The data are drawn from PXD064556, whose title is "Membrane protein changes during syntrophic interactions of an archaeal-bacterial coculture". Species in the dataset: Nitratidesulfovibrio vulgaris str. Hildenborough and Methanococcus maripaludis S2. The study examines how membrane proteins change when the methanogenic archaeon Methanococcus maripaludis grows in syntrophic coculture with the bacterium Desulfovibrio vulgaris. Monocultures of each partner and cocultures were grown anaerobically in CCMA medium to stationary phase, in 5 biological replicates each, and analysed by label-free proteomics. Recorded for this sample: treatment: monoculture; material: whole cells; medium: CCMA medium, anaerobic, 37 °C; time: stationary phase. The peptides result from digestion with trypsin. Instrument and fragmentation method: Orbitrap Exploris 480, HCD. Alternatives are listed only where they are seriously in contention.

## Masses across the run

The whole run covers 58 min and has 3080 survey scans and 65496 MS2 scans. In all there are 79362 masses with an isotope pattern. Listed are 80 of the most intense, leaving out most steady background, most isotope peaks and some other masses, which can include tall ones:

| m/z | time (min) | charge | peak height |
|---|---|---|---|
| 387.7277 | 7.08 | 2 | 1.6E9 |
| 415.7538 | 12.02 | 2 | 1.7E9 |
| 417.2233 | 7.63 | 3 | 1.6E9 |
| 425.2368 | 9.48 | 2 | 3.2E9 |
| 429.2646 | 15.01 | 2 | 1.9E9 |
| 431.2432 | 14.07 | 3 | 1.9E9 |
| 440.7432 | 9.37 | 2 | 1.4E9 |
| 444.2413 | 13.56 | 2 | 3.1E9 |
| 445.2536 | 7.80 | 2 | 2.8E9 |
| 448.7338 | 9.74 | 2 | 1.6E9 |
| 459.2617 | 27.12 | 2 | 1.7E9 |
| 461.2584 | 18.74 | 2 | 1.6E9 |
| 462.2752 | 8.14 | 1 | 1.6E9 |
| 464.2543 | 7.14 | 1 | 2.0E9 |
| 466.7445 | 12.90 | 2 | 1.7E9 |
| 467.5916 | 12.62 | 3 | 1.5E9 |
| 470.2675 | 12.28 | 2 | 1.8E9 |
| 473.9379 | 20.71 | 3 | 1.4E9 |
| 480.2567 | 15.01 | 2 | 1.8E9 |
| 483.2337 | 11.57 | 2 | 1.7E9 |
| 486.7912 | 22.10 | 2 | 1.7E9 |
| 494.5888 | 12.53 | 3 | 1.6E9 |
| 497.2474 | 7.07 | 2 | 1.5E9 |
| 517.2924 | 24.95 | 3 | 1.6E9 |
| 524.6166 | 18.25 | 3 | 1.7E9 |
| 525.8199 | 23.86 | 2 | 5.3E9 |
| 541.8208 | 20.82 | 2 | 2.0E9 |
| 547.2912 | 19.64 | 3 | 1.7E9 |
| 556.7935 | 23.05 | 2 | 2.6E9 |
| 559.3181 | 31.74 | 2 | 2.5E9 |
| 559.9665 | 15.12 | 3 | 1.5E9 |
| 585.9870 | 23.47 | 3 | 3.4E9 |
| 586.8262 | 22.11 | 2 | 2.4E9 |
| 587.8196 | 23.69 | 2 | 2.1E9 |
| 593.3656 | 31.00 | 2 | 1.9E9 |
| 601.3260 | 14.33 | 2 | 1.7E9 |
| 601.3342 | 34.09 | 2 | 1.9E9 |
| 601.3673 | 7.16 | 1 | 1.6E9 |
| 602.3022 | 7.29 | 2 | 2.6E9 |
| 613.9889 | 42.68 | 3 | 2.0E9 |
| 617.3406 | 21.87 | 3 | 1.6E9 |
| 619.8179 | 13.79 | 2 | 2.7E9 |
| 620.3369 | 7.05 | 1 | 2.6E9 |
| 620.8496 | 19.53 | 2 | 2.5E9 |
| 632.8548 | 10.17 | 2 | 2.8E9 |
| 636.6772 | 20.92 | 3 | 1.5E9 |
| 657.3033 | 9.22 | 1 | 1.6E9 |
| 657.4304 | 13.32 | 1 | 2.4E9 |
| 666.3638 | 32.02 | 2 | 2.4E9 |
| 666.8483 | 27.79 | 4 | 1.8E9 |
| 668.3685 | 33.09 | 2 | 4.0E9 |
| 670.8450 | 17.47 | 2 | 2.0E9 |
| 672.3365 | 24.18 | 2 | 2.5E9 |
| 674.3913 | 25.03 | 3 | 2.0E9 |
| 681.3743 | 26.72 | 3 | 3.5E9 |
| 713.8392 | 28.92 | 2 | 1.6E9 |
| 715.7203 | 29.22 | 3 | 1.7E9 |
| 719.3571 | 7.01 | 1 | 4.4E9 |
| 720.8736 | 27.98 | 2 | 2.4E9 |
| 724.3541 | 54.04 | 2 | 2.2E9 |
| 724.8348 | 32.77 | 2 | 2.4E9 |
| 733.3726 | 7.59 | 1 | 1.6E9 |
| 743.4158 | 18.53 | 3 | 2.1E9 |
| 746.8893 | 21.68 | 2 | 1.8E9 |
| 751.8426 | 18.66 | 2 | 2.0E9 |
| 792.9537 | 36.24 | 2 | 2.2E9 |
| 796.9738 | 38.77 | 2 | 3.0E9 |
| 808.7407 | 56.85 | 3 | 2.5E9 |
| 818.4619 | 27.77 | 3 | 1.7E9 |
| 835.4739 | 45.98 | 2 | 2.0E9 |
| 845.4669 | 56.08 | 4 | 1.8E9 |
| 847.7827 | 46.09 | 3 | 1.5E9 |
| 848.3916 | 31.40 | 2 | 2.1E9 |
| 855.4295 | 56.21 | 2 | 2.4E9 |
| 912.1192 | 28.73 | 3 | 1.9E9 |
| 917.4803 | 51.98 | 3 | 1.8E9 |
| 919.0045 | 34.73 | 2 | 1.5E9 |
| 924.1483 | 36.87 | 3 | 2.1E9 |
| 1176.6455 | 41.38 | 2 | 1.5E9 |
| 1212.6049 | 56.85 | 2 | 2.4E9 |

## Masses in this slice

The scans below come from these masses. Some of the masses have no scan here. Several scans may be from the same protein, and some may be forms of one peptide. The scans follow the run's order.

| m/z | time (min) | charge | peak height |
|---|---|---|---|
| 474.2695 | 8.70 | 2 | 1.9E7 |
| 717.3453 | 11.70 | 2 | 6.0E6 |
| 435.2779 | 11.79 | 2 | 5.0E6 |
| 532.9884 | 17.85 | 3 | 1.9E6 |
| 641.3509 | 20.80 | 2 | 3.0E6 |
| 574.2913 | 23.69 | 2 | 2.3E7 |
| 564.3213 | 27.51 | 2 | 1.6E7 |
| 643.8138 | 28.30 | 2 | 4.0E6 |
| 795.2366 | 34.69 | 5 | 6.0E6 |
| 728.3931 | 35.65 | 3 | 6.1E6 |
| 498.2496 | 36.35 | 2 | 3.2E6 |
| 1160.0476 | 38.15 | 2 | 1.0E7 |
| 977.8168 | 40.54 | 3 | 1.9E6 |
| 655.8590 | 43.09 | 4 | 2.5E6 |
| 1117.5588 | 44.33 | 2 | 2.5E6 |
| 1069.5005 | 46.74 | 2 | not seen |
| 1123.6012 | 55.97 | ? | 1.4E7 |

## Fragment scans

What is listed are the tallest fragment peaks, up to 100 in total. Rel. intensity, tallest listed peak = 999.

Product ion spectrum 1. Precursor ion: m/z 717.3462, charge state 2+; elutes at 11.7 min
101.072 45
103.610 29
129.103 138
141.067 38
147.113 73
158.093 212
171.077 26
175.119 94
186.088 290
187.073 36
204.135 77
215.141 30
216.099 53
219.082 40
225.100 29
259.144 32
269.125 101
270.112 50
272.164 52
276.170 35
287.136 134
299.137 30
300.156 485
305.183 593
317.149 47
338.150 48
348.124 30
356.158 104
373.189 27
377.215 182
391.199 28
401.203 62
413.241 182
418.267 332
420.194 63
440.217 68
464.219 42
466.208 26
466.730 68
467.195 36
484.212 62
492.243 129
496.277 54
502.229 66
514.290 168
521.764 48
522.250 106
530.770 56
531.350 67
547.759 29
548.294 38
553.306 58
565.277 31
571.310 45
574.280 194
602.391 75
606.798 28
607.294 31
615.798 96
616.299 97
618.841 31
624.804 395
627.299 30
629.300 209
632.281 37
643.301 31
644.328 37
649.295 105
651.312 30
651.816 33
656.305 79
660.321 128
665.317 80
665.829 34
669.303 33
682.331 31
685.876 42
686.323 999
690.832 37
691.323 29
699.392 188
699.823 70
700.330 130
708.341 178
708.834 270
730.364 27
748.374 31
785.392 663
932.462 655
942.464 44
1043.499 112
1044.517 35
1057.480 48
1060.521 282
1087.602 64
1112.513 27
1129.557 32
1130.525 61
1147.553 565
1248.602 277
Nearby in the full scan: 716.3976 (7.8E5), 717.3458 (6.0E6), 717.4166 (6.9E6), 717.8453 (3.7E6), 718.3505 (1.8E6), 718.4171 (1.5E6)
Ranking: not identified

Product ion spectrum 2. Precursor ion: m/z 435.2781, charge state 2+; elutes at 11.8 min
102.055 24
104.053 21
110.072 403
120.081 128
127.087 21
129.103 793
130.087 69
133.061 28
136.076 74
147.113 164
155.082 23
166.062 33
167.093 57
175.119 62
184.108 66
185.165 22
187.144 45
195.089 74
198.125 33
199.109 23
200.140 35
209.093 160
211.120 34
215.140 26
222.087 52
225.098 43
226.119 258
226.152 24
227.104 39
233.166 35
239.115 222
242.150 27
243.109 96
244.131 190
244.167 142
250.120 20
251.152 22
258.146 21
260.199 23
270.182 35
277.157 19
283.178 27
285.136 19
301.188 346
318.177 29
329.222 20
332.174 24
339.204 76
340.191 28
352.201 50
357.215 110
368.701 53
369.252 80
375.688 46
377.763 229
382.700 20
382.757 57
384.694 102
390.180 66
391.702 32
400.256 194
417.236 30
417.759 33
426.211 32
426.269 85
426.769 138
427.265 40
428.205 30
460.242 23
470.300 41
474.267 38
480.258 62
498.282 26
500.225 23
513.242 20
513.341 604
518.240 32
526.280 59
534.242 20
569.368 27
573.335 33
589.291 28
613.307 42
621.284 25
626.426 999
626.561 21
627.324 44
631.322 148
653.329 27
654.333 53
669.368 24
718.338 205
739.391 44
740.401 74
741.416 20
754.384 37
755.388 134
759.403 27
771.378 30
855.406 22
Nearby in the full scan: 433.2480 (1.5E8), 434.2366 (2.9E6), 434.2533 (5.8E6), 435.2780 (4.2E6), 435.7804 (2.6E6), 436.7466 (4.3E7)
Ranking:
1. DKILVGPK, probability 99%
Matched peaks:
127.087 → internal GP-CO
129.103 → y1-H2O
130.087 → y1-NH3
147.113 → y1
155.082 → internal GP
226.119 → b2-H2O
227.104 → b2-NH3
244.131 → b2
244.167 → y2
270.182 → internal LVG
283.178 → y3-H2O
301.188 → y3
329.222 → a3
339.204 → b3-H2O
340.191 → b3-NH3
357.215 → b3
369.252 → y7-NH3(2+)
377.763 → y7(2+)
400.256 → y4
426.269 → prec-H2O(2+)
470.300 → b4
513.341 → y5
569.368 → b5
626.426 → y6

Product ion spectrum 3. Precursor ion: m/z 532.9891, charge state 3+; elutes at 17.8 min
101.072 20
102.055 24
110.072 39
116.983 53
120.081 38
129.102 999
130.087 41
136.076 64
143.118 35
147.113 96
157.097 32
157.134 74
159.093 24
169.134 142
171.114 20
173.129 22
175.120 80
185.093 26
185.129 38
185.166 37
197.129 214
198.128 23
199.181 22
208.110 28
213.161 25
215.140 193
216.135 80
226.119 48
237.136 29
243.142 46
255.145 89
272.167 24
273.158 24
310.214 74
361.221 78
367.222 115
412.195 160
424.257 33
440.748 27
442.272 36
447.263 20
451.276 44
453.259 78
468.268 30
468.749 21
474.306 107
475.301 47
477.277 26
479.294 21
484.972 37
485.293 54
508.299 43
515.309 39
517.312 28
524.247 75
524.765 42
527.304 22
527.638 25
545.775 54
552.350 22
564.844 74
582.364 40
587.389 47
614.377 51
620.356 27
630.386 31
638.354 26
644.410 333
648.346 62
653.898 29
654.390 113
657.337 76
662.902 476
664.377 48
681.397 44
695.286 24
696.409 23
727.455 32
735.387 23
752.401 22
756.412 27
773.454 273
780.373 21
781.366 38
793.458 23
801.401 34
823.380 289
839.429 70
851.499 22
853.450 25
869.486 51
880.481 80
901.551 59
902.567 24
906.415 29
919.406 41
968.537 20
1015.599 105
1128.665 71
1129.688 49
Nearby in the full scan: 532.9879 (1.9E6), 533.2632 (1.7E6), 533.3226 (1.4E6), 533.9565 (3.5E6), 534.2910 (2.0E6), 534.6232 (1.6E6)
Ranking:
1. GSKPVINKEGILSVR, probability 99%
Matched peaks:
102.055 → imm E
175.120 → y1
255.145 → b3-H2O
273.158 → b3
310.214 → internal PVI
361.221 → y3
424.257 → internal PVIN
442.272 → y8-H2O(2+)
451.276 → y8(2+)
468.268 → b9-H2O(2+)
474.306 → y4
477.277 → b9(2+)
484.972 → y13(3+)
508.299 → y9(2+)
552.350 → internal PVINK
564.844 → y10(2+)
582.364 → b6
587.389 → y5
614.377 → y11(2+)
644.410 → y6
653.898 → y12-H2O(2+)
654.390 → y12-NH3(2+)
662.902 → y12(2+)
681.397 → internal PVINKE
696.409 → b7
773.454 → y7
901.551 → y8
1015.599 → y9
1128.665 → y10
Further peaks fit a co-eluting peptide: KRAEYISNYLNTK, charge 3, m/z 533.96; its peaks: y1 147.113, y5 638.354, b5 648.346, y6 752.401, y7 839.429

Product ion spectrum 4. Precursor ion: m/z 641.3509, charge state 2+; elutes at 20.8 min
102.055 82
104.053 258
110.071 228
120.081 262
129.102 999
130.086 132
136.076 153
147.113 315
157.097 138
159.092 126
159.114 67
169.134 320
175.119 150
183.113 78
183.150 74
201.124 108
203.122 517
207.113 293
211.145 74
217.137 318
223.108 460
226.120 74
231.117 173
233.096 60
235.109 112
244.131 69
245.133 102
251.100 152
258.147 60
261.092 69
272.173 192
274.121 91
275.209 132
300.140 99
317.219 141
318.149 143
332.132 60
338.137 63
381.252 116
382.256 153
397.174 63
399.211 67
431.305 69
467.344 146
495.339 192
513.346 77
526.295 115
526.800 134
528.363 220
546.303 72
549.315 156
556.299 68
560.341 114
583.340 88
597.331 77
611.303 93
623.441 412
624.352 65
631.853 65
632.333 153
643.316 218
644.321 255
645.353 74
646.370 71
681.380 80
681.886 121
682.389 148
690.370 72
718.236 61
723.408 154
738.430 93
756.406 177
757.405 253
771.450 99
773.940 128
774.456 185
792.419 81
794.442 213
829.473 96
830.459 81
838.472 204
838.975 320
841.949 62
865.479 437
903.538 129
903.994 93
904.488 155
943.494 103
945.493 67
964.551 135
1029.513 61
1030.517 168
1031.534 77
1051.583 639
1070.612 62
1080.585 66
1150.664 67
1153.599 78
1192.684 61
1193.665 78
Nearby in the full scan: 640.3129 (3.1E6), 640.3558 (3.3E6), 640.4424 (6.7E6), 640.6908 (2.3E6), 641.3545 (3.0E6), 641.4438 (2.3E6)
Ranking:
1. MVSVAAYGLDKK, probability 99%
Matched peaks:
104.053 → imm M
129.102 → y1-H2O
130.086 → y1-NH3
136.076 → imm Y
147.113 → y1
203.122 → a2
231.117 → b2
258.147 → internal SVA
275.209 → y2
300.140 → b3-H2O
318.149 → b3
399.211 → b4-H2O
526.295 → y10(2+)
526.800 → y10(2+) iso1
560.341 → y5
723.408 → y6
794.442 → y7
865.479 → y8
964.551 → y9
1051.583 → y10
Further peaks fit a co-eluting peptide: SYSWLSTGNHK, charge 2, m/z 640.31; its peaks: b3 338.137, y6 643.316, y7 756.406, y9 1029.513

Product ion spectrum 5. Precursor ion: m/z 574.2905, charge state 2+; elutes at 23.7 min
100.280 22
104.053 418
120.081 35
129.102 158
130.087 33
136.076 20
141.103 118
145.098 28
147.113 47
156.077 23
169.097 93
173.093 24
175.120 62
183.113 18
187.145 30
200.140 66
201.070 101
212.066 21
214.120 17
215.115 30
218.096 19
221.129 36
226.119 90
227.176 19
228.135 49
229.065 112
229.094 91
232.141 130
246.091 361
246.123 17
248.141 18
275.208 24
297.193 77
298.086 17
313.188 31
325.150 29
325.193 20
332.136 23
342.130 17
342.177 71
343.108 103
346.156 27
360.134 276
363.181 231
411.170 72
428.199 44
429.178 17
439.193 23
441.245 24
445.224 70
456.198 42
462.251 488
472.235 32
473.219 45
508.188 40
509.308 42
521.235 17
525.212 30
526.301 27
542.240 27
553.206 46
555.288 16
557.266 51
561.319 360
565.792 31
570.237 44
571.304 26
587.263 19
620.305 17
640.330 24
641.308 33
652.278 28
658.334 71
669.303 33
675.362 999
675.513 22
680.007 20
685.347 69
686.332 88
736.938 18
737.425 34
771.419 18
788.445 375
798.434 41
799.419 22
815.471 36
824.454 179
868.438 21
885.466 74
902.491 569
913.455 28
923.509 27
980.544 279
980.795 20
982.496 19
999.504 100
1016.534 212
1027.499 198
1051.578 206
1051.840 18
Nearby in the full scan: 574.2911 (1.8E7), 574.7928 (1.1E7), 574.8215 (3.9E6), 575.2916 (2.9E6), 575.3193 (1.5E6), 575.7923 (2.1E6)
Ranking:
1. MNNLNVVMGR, probability 99%
Matched peaks:
104.053 → imm M
175.120 → y1
200.140 → internal NL-CO
214.120 → internal NV
215.115 → y2-NH3
218.096 → a2
228.135 → internal NL
229.065 → b2-NH3
229.094 → internal NN
232.141 → y2
246.091 → b2
313.188 → internal NVV
332.136 → a3
342.177 → internal NNL
343.108 → b3-NH3
346.156 → y3-NH3
360.134 → b3
363.181 → y3
441.245 → internal NLNV
445.224 → y4-NH3
462.251 → y4
473.219 → b4
561.319 → y5
570.237 → b5-NH3
587.263 → b5
658.334 → y6-NH3
669.303 → b6-NH3
675.362 → y6
686.332 → b6
771.419 → y7-NH3
788.445 → y7
885.466 → y8-NH3
902.491 → y8
999.504 → y9-NH3
1016.534 → y9

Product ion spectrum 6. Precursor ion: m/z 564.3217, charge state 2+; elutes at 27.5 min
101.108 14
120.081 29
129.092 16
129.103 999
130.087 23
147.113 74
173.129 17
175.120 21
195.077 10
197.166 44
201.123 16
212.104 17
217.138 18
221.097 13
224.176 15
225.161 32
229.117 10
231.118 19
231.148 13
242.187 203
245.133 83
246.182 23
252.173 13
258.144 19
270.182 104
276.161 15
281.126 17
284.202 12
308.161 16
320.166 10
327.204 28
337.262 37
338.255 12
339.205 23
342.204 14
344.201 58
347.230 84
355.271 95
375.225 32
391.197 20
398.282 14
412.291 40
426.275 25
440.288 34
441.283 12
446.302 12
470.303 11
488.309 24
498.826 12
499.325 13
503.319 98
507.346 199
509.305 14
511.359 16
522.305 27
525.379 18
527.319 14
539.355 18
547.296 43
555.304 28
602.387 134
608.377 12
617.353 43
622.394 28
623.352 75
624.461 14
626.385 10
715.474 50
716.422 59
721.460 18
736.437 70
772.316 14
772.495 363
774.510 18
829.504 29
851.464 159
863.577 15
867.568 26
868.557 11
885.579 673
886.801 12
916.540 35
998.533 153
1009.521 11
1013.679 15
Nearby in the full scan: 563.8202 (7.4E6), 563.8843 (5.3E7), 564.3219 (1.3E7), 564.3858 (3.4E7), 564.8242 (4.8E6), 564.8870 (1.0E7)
Ranking:
1. NPSIVEIVEK, probability 90%
Matched peaks:
101.108 → imm K
129.103 → y1-H2O
130.087 → y1-NH3
147.113 → y1
195.077 → b2-NH3
212.104 → b2
258.144 → y2-H2O
281.126 → b3-H2O
375.225 → y3
470.303 → y4-H2O
488.309 → y4
617.353 → y5
716.422 → y6
829.504 → y7
916.540 → y8
Further peaks fit a co-eluting peptide: LKLGIVGVTVK, charge 2, m/z 563.88; its peaks: b2 242.187, y2 246.182, y3 347.230, b3 355.271, b4 412.291, y4 446.302, y5 503.319, b5 525.379, y6 602.387, y7 715.474, y8 772.495, y9 885.579, y10 1013.679

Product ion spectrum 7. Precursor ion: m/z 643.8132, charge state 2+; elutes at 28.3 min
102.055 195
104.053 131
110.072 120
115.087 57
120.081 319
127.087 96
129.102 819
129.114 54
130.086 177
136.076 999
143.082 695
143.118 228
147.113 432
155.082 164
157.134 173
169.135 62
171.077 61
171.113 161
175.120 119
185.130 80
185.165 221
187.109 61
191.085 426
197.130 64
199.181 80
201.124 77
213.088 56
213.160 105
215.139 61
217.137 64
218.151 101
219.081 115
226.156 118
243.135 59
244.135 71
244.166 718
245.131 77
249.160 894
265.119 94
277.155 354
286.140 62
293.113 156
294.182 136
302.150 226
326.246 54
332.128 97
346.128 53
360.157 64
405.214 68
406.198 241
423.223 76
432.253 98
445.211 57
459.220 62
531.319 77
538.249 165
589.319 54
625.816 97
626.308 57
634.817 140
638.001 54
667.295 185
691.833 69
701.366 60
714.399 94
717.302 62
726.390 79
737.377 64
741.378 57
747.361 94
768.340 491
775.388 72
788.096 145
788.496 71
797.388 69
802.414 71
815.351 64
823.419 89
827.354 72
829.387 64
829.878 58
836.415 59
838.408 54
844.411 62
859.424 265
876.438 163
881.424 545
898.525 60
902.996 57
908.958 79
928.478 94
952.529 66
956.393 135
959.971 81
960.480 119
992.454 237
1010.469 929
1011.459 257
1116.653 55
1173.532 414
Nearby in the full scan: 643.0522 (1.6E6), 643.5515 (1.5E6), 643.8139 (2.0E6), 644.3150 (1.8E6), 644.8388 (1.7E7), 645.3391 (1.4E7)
Ranking:
1. IYELTEDEFK, probability 99%
Matched peaks:
102.055 → imm E
120.081 → imm F
129.102 → y1-H2O
130.086 → y1-NH3
136.076 → imm Y
147.113 → y1
197.130 → internal LT-H2O
215.139 → internal LT
243.135 → internal EL
249.160 → a2
265.119 → internal YE-CO
277.155 → b2
293.113 → internal YE
294.182 → y2
405.214 → y3-H2O
406.198 → b3
423.223 → y3
538.249 → y4
667.295 → y5
768.340 → y6
881.424 → y7
992.454 → y8-H2O
1010.469 → y8
1173.532 → y9

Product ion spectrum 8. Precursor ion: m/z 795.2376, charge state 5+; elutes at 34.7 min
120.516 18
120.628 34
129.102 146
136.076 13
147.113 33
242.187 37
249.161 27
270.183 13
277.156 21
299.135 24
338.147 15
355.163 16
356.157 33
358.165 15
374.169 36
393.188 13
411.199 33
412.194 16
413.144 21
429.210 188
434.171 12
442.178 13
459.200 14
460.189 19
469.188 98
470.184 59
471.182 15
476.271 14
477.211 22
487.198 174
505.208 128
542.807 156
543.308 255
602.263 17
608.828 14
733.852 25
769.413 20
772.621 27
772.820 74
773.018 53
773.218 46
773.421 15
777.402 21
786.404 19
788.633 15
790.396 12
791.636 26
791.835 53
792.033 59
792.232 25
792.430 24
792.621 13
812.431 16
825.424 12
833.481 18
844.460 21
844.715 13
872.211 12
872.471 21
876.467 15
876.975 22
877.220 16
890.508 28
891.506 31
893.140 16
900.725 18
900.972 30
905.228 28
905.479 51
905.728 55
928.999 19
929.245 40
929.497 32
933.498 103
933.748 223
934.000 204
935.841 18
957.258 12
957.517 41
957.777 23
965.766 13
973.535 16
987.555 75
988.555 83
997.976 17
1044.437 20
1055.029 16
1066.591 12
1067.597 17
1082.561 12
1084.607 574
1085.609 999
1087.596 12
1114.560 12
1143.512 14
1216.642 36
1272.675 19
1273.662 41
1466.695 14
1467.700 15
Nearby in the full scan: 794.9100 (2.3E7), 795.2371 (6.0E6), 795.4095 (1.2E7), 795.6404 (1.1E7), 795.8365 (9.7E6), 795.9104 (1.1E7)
Ranking: not identified
A peptide near this m/z would explain some peaks: AGSTGMPPGPFLSELK, charge 2, m/z 794.91; its peaks: y1 147.113, b5 374.169, y4 476.271, b6 505.208, b7 602.263, y7 833.481, y9 987.555, y10 1084.607

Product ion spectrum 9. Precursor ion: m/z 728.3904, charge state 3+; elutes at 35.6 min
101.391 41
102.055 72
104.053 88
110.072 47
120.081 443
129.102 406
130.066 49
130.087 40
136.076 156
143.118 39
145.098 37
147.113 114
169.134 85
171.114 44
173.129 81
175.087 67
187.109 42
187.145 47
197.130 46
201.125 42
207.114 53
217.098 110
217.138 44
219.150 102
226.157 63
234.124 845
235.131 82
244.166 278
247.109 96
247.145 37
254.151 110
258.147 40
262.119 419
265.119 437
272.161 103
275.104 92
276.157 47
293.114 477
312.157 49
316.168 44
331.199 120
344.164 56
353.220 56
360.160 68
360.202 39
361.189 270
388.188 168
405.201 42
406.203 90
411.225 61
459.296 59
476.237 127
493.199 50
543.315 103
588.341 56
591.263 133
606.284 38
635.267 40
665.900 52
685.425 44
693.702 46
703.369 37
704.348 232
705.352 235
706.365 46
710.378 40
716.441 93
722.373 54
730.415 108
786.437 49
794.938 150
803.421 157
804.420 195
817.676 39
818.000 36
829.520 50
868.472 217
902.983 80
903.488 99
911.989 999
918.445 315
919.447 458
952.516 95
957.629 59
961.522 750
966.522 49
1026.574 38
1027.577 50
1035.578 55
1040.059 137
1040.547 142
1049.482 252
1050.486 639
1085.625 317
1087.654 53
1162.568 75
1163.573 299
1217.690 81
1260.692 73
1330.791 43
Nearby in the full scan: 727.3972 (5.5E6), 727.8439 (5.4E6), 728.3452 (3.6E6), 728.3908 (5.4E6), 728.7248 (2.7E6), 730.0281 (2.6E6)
Ranking:
1. NFVSFEELMEKIKEKSPK, probability 99%
Matched peaks:
102.055 → imm E
104.053 → imm M
120.081 → imm F
129.102 → y1-H2O
130.087 → y1-NH3
147.113 → y1
187.109 → internal VS
219.150 → internal FV-CO
226.157 → y2-H2O
234.124 → a2
244.166 → y2
247.145 → internal FV
258.147 → internal EK
262.119 → b2
331.199 → y3
344.164 → b3-NH3
361.189 → b3
459.296 → y4
493.199 → internal SFEE
588.341 → y5
665.900 → y11(2+)
716.441 → y6
722.373 → prec-H2O(3+)
730.415 → y12(2+)
794.938 → y13(2+)
829.520 → y7
868.472 → y14(2+)
902.983 → y15-H2O(2+)
903.488 → y15-NH3(2+)
911.989 → y15(2+)
952.516 → y16-H2O(2+)
961.522 → y16(2+)
1217.690 → y10
1330.791 → y11
Further peaks fit a co-eluting peptide: EYIMDVLDAEEK, charge 2, m/z 727.84; its peaks: y2 276.157, b2 293.114, y3 405.201, y4 476.237, y5 591.263, y6 704.348, y7 803.421, y8 918.445, y9 1049.482, b9 1050.486, y10 1162.568

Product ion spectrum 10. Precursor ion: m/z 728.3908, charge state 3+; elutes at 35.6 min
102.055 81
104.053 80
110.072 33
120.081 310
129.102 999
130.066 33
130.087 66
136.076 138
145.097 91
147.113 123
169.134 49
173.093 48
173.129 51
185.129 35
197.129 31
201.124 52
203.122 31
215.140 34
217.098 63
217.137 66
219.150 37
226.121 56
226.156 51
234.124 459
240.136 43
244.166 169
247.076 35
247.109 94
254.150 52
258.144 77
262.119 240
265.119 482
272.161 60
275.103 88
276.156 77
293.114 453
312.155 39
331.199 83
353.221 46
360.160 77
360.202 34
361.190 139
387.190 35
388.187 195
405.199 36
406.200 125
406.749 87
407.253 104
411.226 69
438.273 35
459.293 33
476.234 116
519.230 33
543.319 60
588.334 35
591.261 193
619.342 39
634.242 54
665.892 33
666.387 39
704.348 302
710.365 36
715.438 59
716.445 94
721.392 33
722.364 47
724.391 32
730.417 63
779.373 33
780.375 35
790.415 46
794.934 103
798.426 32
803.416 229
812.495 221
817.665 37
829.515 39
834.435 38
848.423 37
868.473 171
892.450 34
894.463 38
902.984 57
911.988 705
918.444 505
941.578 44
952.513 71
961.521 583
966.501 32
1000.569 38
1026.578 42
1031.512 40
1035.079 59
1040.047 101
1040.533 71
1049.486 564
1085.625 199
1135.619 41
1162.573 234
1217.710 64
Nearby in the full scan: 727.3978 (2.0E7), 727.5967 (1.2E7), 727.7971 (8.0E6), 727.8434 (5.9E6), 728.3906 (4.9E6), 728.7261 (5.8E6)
Same precursor as scan 9 and at about the same time. The peaks in common include scan 9's y7, y10, y11(2+), y12(2+), y13(2+), y14(2+), y15(2+) and y16(2+).
Ranking:
1. NFVSFEELMEKIKEKSPK, probability 99%
Matched peaks:
102.055 → imm E
104.053 → imm M
120.081 → imm F
129.102 → y1-H2O
130.087 → y1-NH3
147.113 → y1
226.156 → y2-H2O
234.124 → a2
244.166 → y2
262.119 → b2
331.199 → y3
361.190 → b3
406.749 → y7-NH3(2+)
459.293 → y4
588.334 → y5
665.892 → y11(2+)
730.417 → y12(2+)
794.934 → y13(2+)
812.495 → y7-NH3
829.515 → y7
868.473 → y14(2+)
902.984 → y15-H2O(2+)
911.988 → y15(2+)
952.513 → y16-H2O(2+)
961.521 → y16(2+)
1217.710 → y10
Further peaks fit a co-eluting peptide: EYIMDVLDAEEK, charge 2, m/z 727.84; its peaks: y2 276.156, b2 293.114, y3 405.199, b3 406.200, y4 476.234, y5 591.261, y6 704.348, y7 803.416, y8 918.444, y9 1049.486, y10 1162.573

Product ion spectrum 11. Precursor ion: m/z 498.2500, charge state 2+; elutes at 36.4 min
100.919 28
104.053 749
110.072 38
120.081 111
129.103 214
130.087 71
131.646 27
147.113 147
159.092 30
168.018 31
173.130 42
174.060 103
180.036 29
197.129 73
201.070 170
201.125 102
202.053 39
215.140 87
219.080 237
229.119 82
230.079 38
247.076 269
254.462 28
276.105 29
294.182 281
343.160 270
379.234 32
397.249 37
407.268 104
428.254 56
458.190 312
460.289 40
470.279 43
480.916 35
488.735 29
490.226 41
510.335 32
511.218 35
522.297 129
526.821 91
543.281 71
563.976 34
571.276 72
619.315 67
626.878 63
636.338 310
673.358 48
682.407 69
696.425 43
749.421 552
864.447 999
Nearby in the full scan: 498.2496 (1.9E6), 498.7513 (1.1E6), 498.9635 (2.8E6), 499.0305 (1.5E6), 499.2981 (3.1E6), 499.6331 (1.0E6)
Ranking:
1. MDLNDIFK, probability 99%
Matched peaks:
104.053 → imm M
120.081 → imm F
129.103 → y1-H2O
130.087 → y1-NH3
147.113 → y1
201.125 → internal DL-CO
219.080 → a2
229.119 → internal DL
230.079 → internal ND
247.076 → b2
294.182 → y2
343.160 → internal DLN
407.268 → y3
458.190 → internal DLND
522.297 → y4
619.315 → y5-NH3
636.338 → y5
749.421 → y6
864.447 → y7

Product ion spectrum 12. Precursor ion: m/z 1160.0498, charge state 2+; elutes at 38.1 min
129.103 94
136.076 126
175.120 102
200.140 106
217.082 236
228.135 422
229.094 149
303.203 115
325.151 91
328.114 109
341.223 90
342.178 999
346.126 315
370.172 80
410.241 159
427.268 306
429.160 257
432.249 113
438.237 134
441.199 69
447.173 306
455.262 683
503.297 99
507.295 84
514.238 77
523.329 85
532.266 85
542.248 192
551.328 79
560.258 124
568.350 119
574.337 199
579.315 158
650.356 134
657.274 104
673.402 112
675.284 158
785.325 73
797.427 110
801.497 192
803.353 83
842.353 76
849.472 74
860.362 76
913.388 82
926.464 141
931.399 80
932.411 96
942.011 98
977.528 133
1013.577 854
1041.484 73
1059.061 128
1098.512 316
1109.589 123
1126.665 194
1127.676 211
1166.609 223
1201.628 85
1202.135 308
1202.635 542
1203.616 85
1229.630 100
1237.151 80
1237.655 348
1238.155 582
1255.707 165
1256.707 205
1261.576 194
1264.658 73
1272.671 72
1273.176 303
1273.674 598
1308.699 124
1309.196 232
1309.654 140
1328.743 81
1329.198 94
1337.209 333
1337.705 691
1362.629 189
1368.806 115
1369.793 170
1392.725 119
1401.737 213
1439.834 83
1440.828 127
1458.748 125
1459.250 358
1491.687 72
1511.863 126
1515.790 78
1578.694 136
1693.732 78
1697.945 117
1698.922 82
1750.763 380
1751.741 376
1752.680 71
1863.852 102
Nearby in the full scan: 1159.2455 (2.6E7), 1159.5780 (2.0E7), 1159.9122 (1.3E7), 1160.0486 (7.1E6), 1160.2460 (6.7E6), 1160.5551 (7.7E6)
Ranking:
1. INNLIGDSETYGDEFAFEGVK via the M+1 peak, probability 99%
Matched peaks:
129.103 → y1-H2O
136.076 → imm Y
200.140 → a2
228.135 → b2
303.203 → y3
325.151 → b3-NH3
342.178 → b3
427.268 → a4
432.249 → y4
438.237 → b4-NH3
455.262 → b4
551.328 → b5-NH3
568.350 → b5
579.315 → y5
650.356 → y6
797.427 → y7
926.464 → y8
932.411 → y17(2+)
1041.484 → y9
1098.512 → y10
1261.576 → y11
1362.629 → y12
1491.687 → y13
1578.694 → y14
1693.732 → y15
1750.763 → y16
1863.852 → y17

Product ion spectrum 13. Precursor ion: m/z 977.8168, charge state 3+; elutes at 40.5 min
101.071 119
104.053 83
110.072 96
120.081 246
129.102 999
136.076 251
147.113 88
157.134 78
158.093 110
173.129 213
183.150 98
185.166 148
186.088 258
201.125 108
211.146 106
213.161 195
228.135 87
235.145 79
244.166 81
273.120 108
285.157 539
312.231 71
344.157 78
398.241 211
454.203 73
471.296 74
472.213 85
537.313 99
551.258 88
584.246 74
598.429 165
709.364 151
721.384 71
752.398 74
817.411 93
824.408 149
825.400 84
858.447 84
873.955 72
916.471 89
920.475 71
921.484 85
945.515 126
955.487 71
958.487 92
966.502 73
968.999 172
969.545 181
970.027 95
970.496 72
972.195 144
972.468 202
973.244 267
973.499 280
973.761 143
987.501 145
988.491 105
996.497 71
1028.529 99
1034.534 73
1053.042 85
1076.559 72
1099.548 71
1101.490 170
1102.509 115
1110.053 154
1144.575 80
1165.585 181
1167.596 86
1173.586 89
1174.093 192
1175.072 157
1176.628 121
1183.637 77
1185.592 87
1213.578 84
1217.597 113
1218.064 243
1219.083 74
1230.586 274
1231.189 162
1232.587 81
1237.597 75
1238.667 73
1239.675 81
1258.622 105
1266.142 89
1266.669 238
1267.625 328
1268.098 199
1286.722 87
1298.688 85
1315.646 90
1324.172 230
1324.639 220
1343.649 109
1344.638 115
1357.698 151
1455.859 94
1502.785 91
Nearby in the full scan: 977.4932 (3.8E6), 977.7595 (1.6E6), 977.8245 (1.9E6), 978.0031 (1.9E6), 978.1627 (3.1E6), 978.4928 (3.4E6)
Ranking:
1. NAVIVSN[Deamidated]DKSPIMAFLENYDGDKAYR, probability 60%
Matched peaks:
104.053 → imm M
120.081 → imm F
136.076 → imm Y
158.093 → a2
186.088 → b2
285.157 → b3
312.231 → internal VIV
398.241 → b4
537.313 → y4
551.258 → y9(2+)
709.364 → y6
721.384 → b14(2+)
1101.490 → y9
1218.064 → y21(2+)
1239.675 → b12
1315.646 → y23-NH3(2+)
1343.649 → y11

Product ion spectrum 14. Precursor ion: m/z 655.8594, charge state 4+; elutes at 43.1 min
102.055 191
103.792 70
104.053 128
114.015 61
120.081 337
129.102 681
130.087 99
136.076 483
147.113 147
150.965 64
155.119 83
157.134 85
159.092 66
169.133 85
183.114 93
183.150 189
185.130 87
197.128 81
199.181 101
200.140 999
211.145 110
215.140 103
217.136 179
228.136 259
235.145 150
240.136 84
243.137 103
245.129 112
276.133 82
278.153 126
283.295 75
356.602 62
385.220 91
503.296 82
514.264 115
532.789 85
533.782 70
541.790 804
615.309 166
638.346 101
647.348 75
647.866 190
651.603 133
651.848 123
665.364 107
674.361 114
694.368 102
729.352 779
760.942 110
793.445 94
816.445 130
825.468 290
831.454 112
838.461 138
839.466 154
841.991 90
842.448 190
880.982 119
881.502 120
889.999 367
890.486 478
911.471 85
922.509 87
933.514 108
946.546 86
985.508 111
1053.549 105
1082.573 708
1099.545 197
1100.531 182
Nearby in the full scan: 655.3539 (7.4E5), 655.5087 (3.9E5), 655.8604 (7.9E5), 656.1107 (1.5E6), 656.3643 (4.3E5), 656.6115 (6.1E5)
Ranking:
1. RIDETNIEELLKIMEKYQINK, probability 99%
Matched peaks:
102.055 → imm E
104.053 → imm M
129.102 → y1-H2O
130.087 → y1-NH3
136.076 → imm Y
147.113 → y1
243.137 → y4-NH3(2+)
385.220 → b3
514.264 → b4
615.309 → b5
647.866 → y10(2+)
651.603 → prec-NH3(4+)
651.848 → prec-NH3(4+) iso1
665.364 → y5
729.352 → b6
760.942 → y12(2+)
793.445 → y6
825.468 → y13(2+)
842.448 → b7
880.982 → y14-H2O(2+)
889.999 → y14(2+)
922.509 → y7
946.546 → y15(2+)
1053.549 → y8
1100.531 → b9

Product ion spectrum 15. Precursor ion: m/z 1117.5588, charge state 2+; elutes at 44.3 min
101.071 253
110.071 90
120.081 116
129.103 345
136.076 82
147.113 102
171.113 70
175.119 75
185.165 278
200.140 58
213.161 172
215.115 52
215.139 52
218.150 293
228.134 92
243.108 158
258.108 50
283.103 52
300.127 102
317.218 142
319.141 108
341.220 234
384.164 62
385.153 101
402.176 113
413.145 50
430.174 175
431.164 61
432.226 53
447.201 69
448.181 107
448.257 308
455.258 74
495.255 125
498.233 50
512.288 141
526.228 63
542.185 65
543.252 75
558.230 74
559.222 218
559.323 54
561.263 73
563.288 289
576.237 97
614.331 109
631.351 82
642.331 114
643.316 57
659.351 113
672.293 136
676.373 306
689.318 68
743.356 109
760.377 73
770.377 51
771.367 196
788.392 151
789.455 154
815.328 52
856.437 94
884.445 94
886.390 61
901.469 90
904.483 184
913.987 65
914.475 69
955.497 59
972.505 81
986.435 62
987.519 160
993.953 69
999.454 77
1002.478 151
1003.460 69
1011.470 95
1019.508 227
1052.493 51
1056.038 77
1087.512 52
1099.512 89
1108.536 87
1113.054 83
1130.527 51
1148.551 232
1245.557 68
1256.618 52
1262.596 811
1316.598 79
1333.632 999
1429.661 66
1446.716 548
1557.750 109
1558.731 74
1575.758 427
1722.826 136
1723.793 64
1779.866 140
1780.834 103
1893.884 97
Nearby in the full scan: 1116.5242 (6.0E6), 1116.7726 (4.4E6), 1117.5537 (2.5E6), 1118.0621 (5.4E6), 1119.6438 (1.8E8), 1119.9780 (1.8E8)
Ranking:
1. LVQNGFELANEDDILDMVAK, probability 99%
Matched peaks:
101.071 → imm Q
120.081 → imm F
129.103 → y1-H2O
147.113 → y1
171.113 → internal VA
185.165 → a2
200.140 → y2-H2O
213.161 → b2
215.115 → internal QN-CO
218.150 → y2
228.134 → internal VQ
243.108 → internal QN
317.218 → y3
319.141 → internal NGF
341.220 → b3
447.201 → internal QNGF
448.181 → internal NGFE
448.257 → y4
455.258 → b4
495.255 → b5-NH3
512.288 → b5
563.288 → y5
642.331 → b6-NH3
659.351 → b6
676.373 → y6
770.377 → b7-H2O
771.367 → b7-NH3
788.392 → b7
789.455 → y7
884.445 → b8-NH3
901.469 → b8
904.483 → y8
955.497 → b9-NH3
972.505 → b9
1002.478 → y9-NH3
1011.470 → y18(2+)
1019.508 → y9
1052.493 → y19-NH3(2+)
1108.536 → prec-H2O(2+)
1130.527 → y10-H2O
1148.551 → y10
1245.557 → y11-NH3
1262.596 → y11
1316.598 → y12-NH3
1333.632 → y12
1446.716 → y13
1557.750 → y14-H2O
1558.731 → b14
1575.758 → y14
1722.826 → y15
1779.866 → y16
1893.884 → y17

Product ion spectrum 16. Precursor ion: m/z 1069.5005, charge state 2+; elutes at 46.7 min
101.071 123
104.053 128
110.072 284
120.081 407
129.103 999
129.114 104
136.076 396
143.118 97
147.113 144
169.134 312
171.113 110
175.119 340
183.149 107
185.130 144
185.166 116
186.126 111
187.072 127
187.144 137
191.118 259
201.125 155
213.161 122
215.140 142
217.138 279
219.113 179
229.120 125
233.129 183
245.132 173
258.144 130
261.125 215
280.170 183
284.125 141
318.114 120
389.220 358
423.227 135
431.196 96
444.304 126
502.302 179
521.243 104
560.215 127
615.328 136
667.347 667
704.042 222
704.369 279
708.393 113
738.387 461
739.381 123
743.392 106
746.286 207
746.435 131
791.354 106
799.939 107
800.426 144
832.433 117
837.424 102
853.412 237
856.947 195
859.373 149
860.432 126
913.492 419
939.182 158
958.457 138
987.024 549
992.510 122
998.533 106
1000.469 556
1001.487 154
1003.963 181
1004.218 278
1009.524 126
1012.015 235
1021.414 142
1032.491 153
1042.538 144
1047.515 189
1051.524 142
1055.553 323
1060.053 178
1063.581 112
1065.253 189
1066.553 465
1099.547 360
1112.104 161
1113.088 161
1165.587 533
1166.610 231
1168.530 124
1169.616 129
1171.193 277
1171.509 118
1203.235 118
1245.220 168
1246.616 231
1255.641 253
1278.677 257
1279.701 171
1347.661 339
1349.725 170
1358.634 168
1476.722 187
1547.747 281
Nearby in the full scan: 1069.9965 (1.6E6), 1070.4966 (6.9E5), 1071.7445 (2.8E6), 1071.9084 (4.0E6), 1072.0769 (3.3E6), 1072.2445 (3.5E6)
Ranking:
1. AFEGGEAETFVFDAPFFEK, probability 99%
Matched peaks:
120.081 → imm F
129.103 → y1-H2O
147.113 → y1
191.118 → a2
219.113 → b2
258.144 → y2-H2O
284.125 → internal DAP
423.227 → y3
431.196 → internal FDAP
521.243 → internal PFFE
667.347 → y5
738.387 → y6
853.412 → y7
1000.469 → y8
1099.547 → y9
1246.616 → y10
1347.661 → y11
1476.722 → y12
1547.747 → y13

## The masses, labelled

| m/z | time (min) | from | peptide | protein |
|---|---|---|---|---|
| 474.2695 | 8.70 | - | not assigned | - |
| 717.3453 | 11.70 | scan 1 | not assigned | - |
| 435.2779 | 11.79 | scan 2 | DKILVGPK | Conserved hypothetical archaeal protein (Q6LWK6) |
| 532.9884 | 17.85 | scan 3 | GSKPVINKEGILSVR | Conserved hypothetical archaeal protein (Q6LX32) |
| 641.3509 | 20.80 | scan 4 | MVSVAAYGLDKK | Diphthamide synthase domain-containing protein (Q6M0C8) |
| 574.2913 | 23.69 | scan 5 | MNNLNVVMGR | Conserved hypothetical archaeal protein (Q6LX32) |
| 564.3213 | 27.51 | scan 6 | NPSIVEIVEK | Conserved hypothetical archaeal protein (Q6LWK6) |
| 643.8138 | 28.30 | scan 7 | IYELTEDEFK | Conserved hypothetical archaeal protein (Q6LWK6) |
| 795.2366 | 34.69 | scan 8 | not assigned | - |
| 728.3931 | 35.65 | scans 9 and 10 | NFVSFEELMEKIKEKSPK | Conserved hypothetical archaeal protein (Q6LWK6) |
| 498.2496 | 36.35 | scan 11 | MDLNDIFK | Conserved hypothetical archaeal protein (Q6LWK6) |
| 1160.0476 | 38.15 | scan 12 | INNLIGDSETYGDEFAFEGVK via the M+1 peak | Conserved hypothetical archaeal protein (Q6LX32) |
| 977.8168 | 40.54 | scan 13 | NAVIVSN[Deamidated]DKSPIMAFLENYDGDKAYR (uncertain) | Conserved hypothetical archaeal protein (Q6LWK6), if the peptide is right |
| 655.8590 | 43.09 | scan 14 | RIDETNIEELLKIMEKYQINK | Diphthamide synthase domain-containing protein (Q6M0C8) |
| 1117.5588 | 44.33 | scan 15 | LVQNGFELANEDDILDMVAK | Conserved hypothetical archaeal protein (Q6LX32) |
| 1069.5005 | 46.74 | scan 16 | AFEGGEAETFVFDAPFFEK | Diphthamide synthase domain-containing protein (Q6M0C8) |
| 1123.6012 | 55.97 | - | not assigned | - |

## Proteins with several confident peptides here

- Scans 2, 6, 7, 9, 10 and 11: 5 peptides of Conserved hypothetical archaeal protein (MMP1703, Q6LWK6). These scans cover residues 52-59, 147-154, 194-211, 225-234 and 275-284 of its 298 residues. Scan 13 may belong here too.
- Scans 3, 5, 12 and 15: 4 peptides of Conserved hypothetical archaeal protein (MMP1521, Q6LX32). These scans cover residues 4-13, 23-37 and 59-99 of its 142 residues.
- Scans 4, 14 and 16: 3 peptides of Diphthamide synthase domain-containing protein (MMP0343, Q6M0C8). These scans cover residues 139-150 and 155-194 of its 223 residues.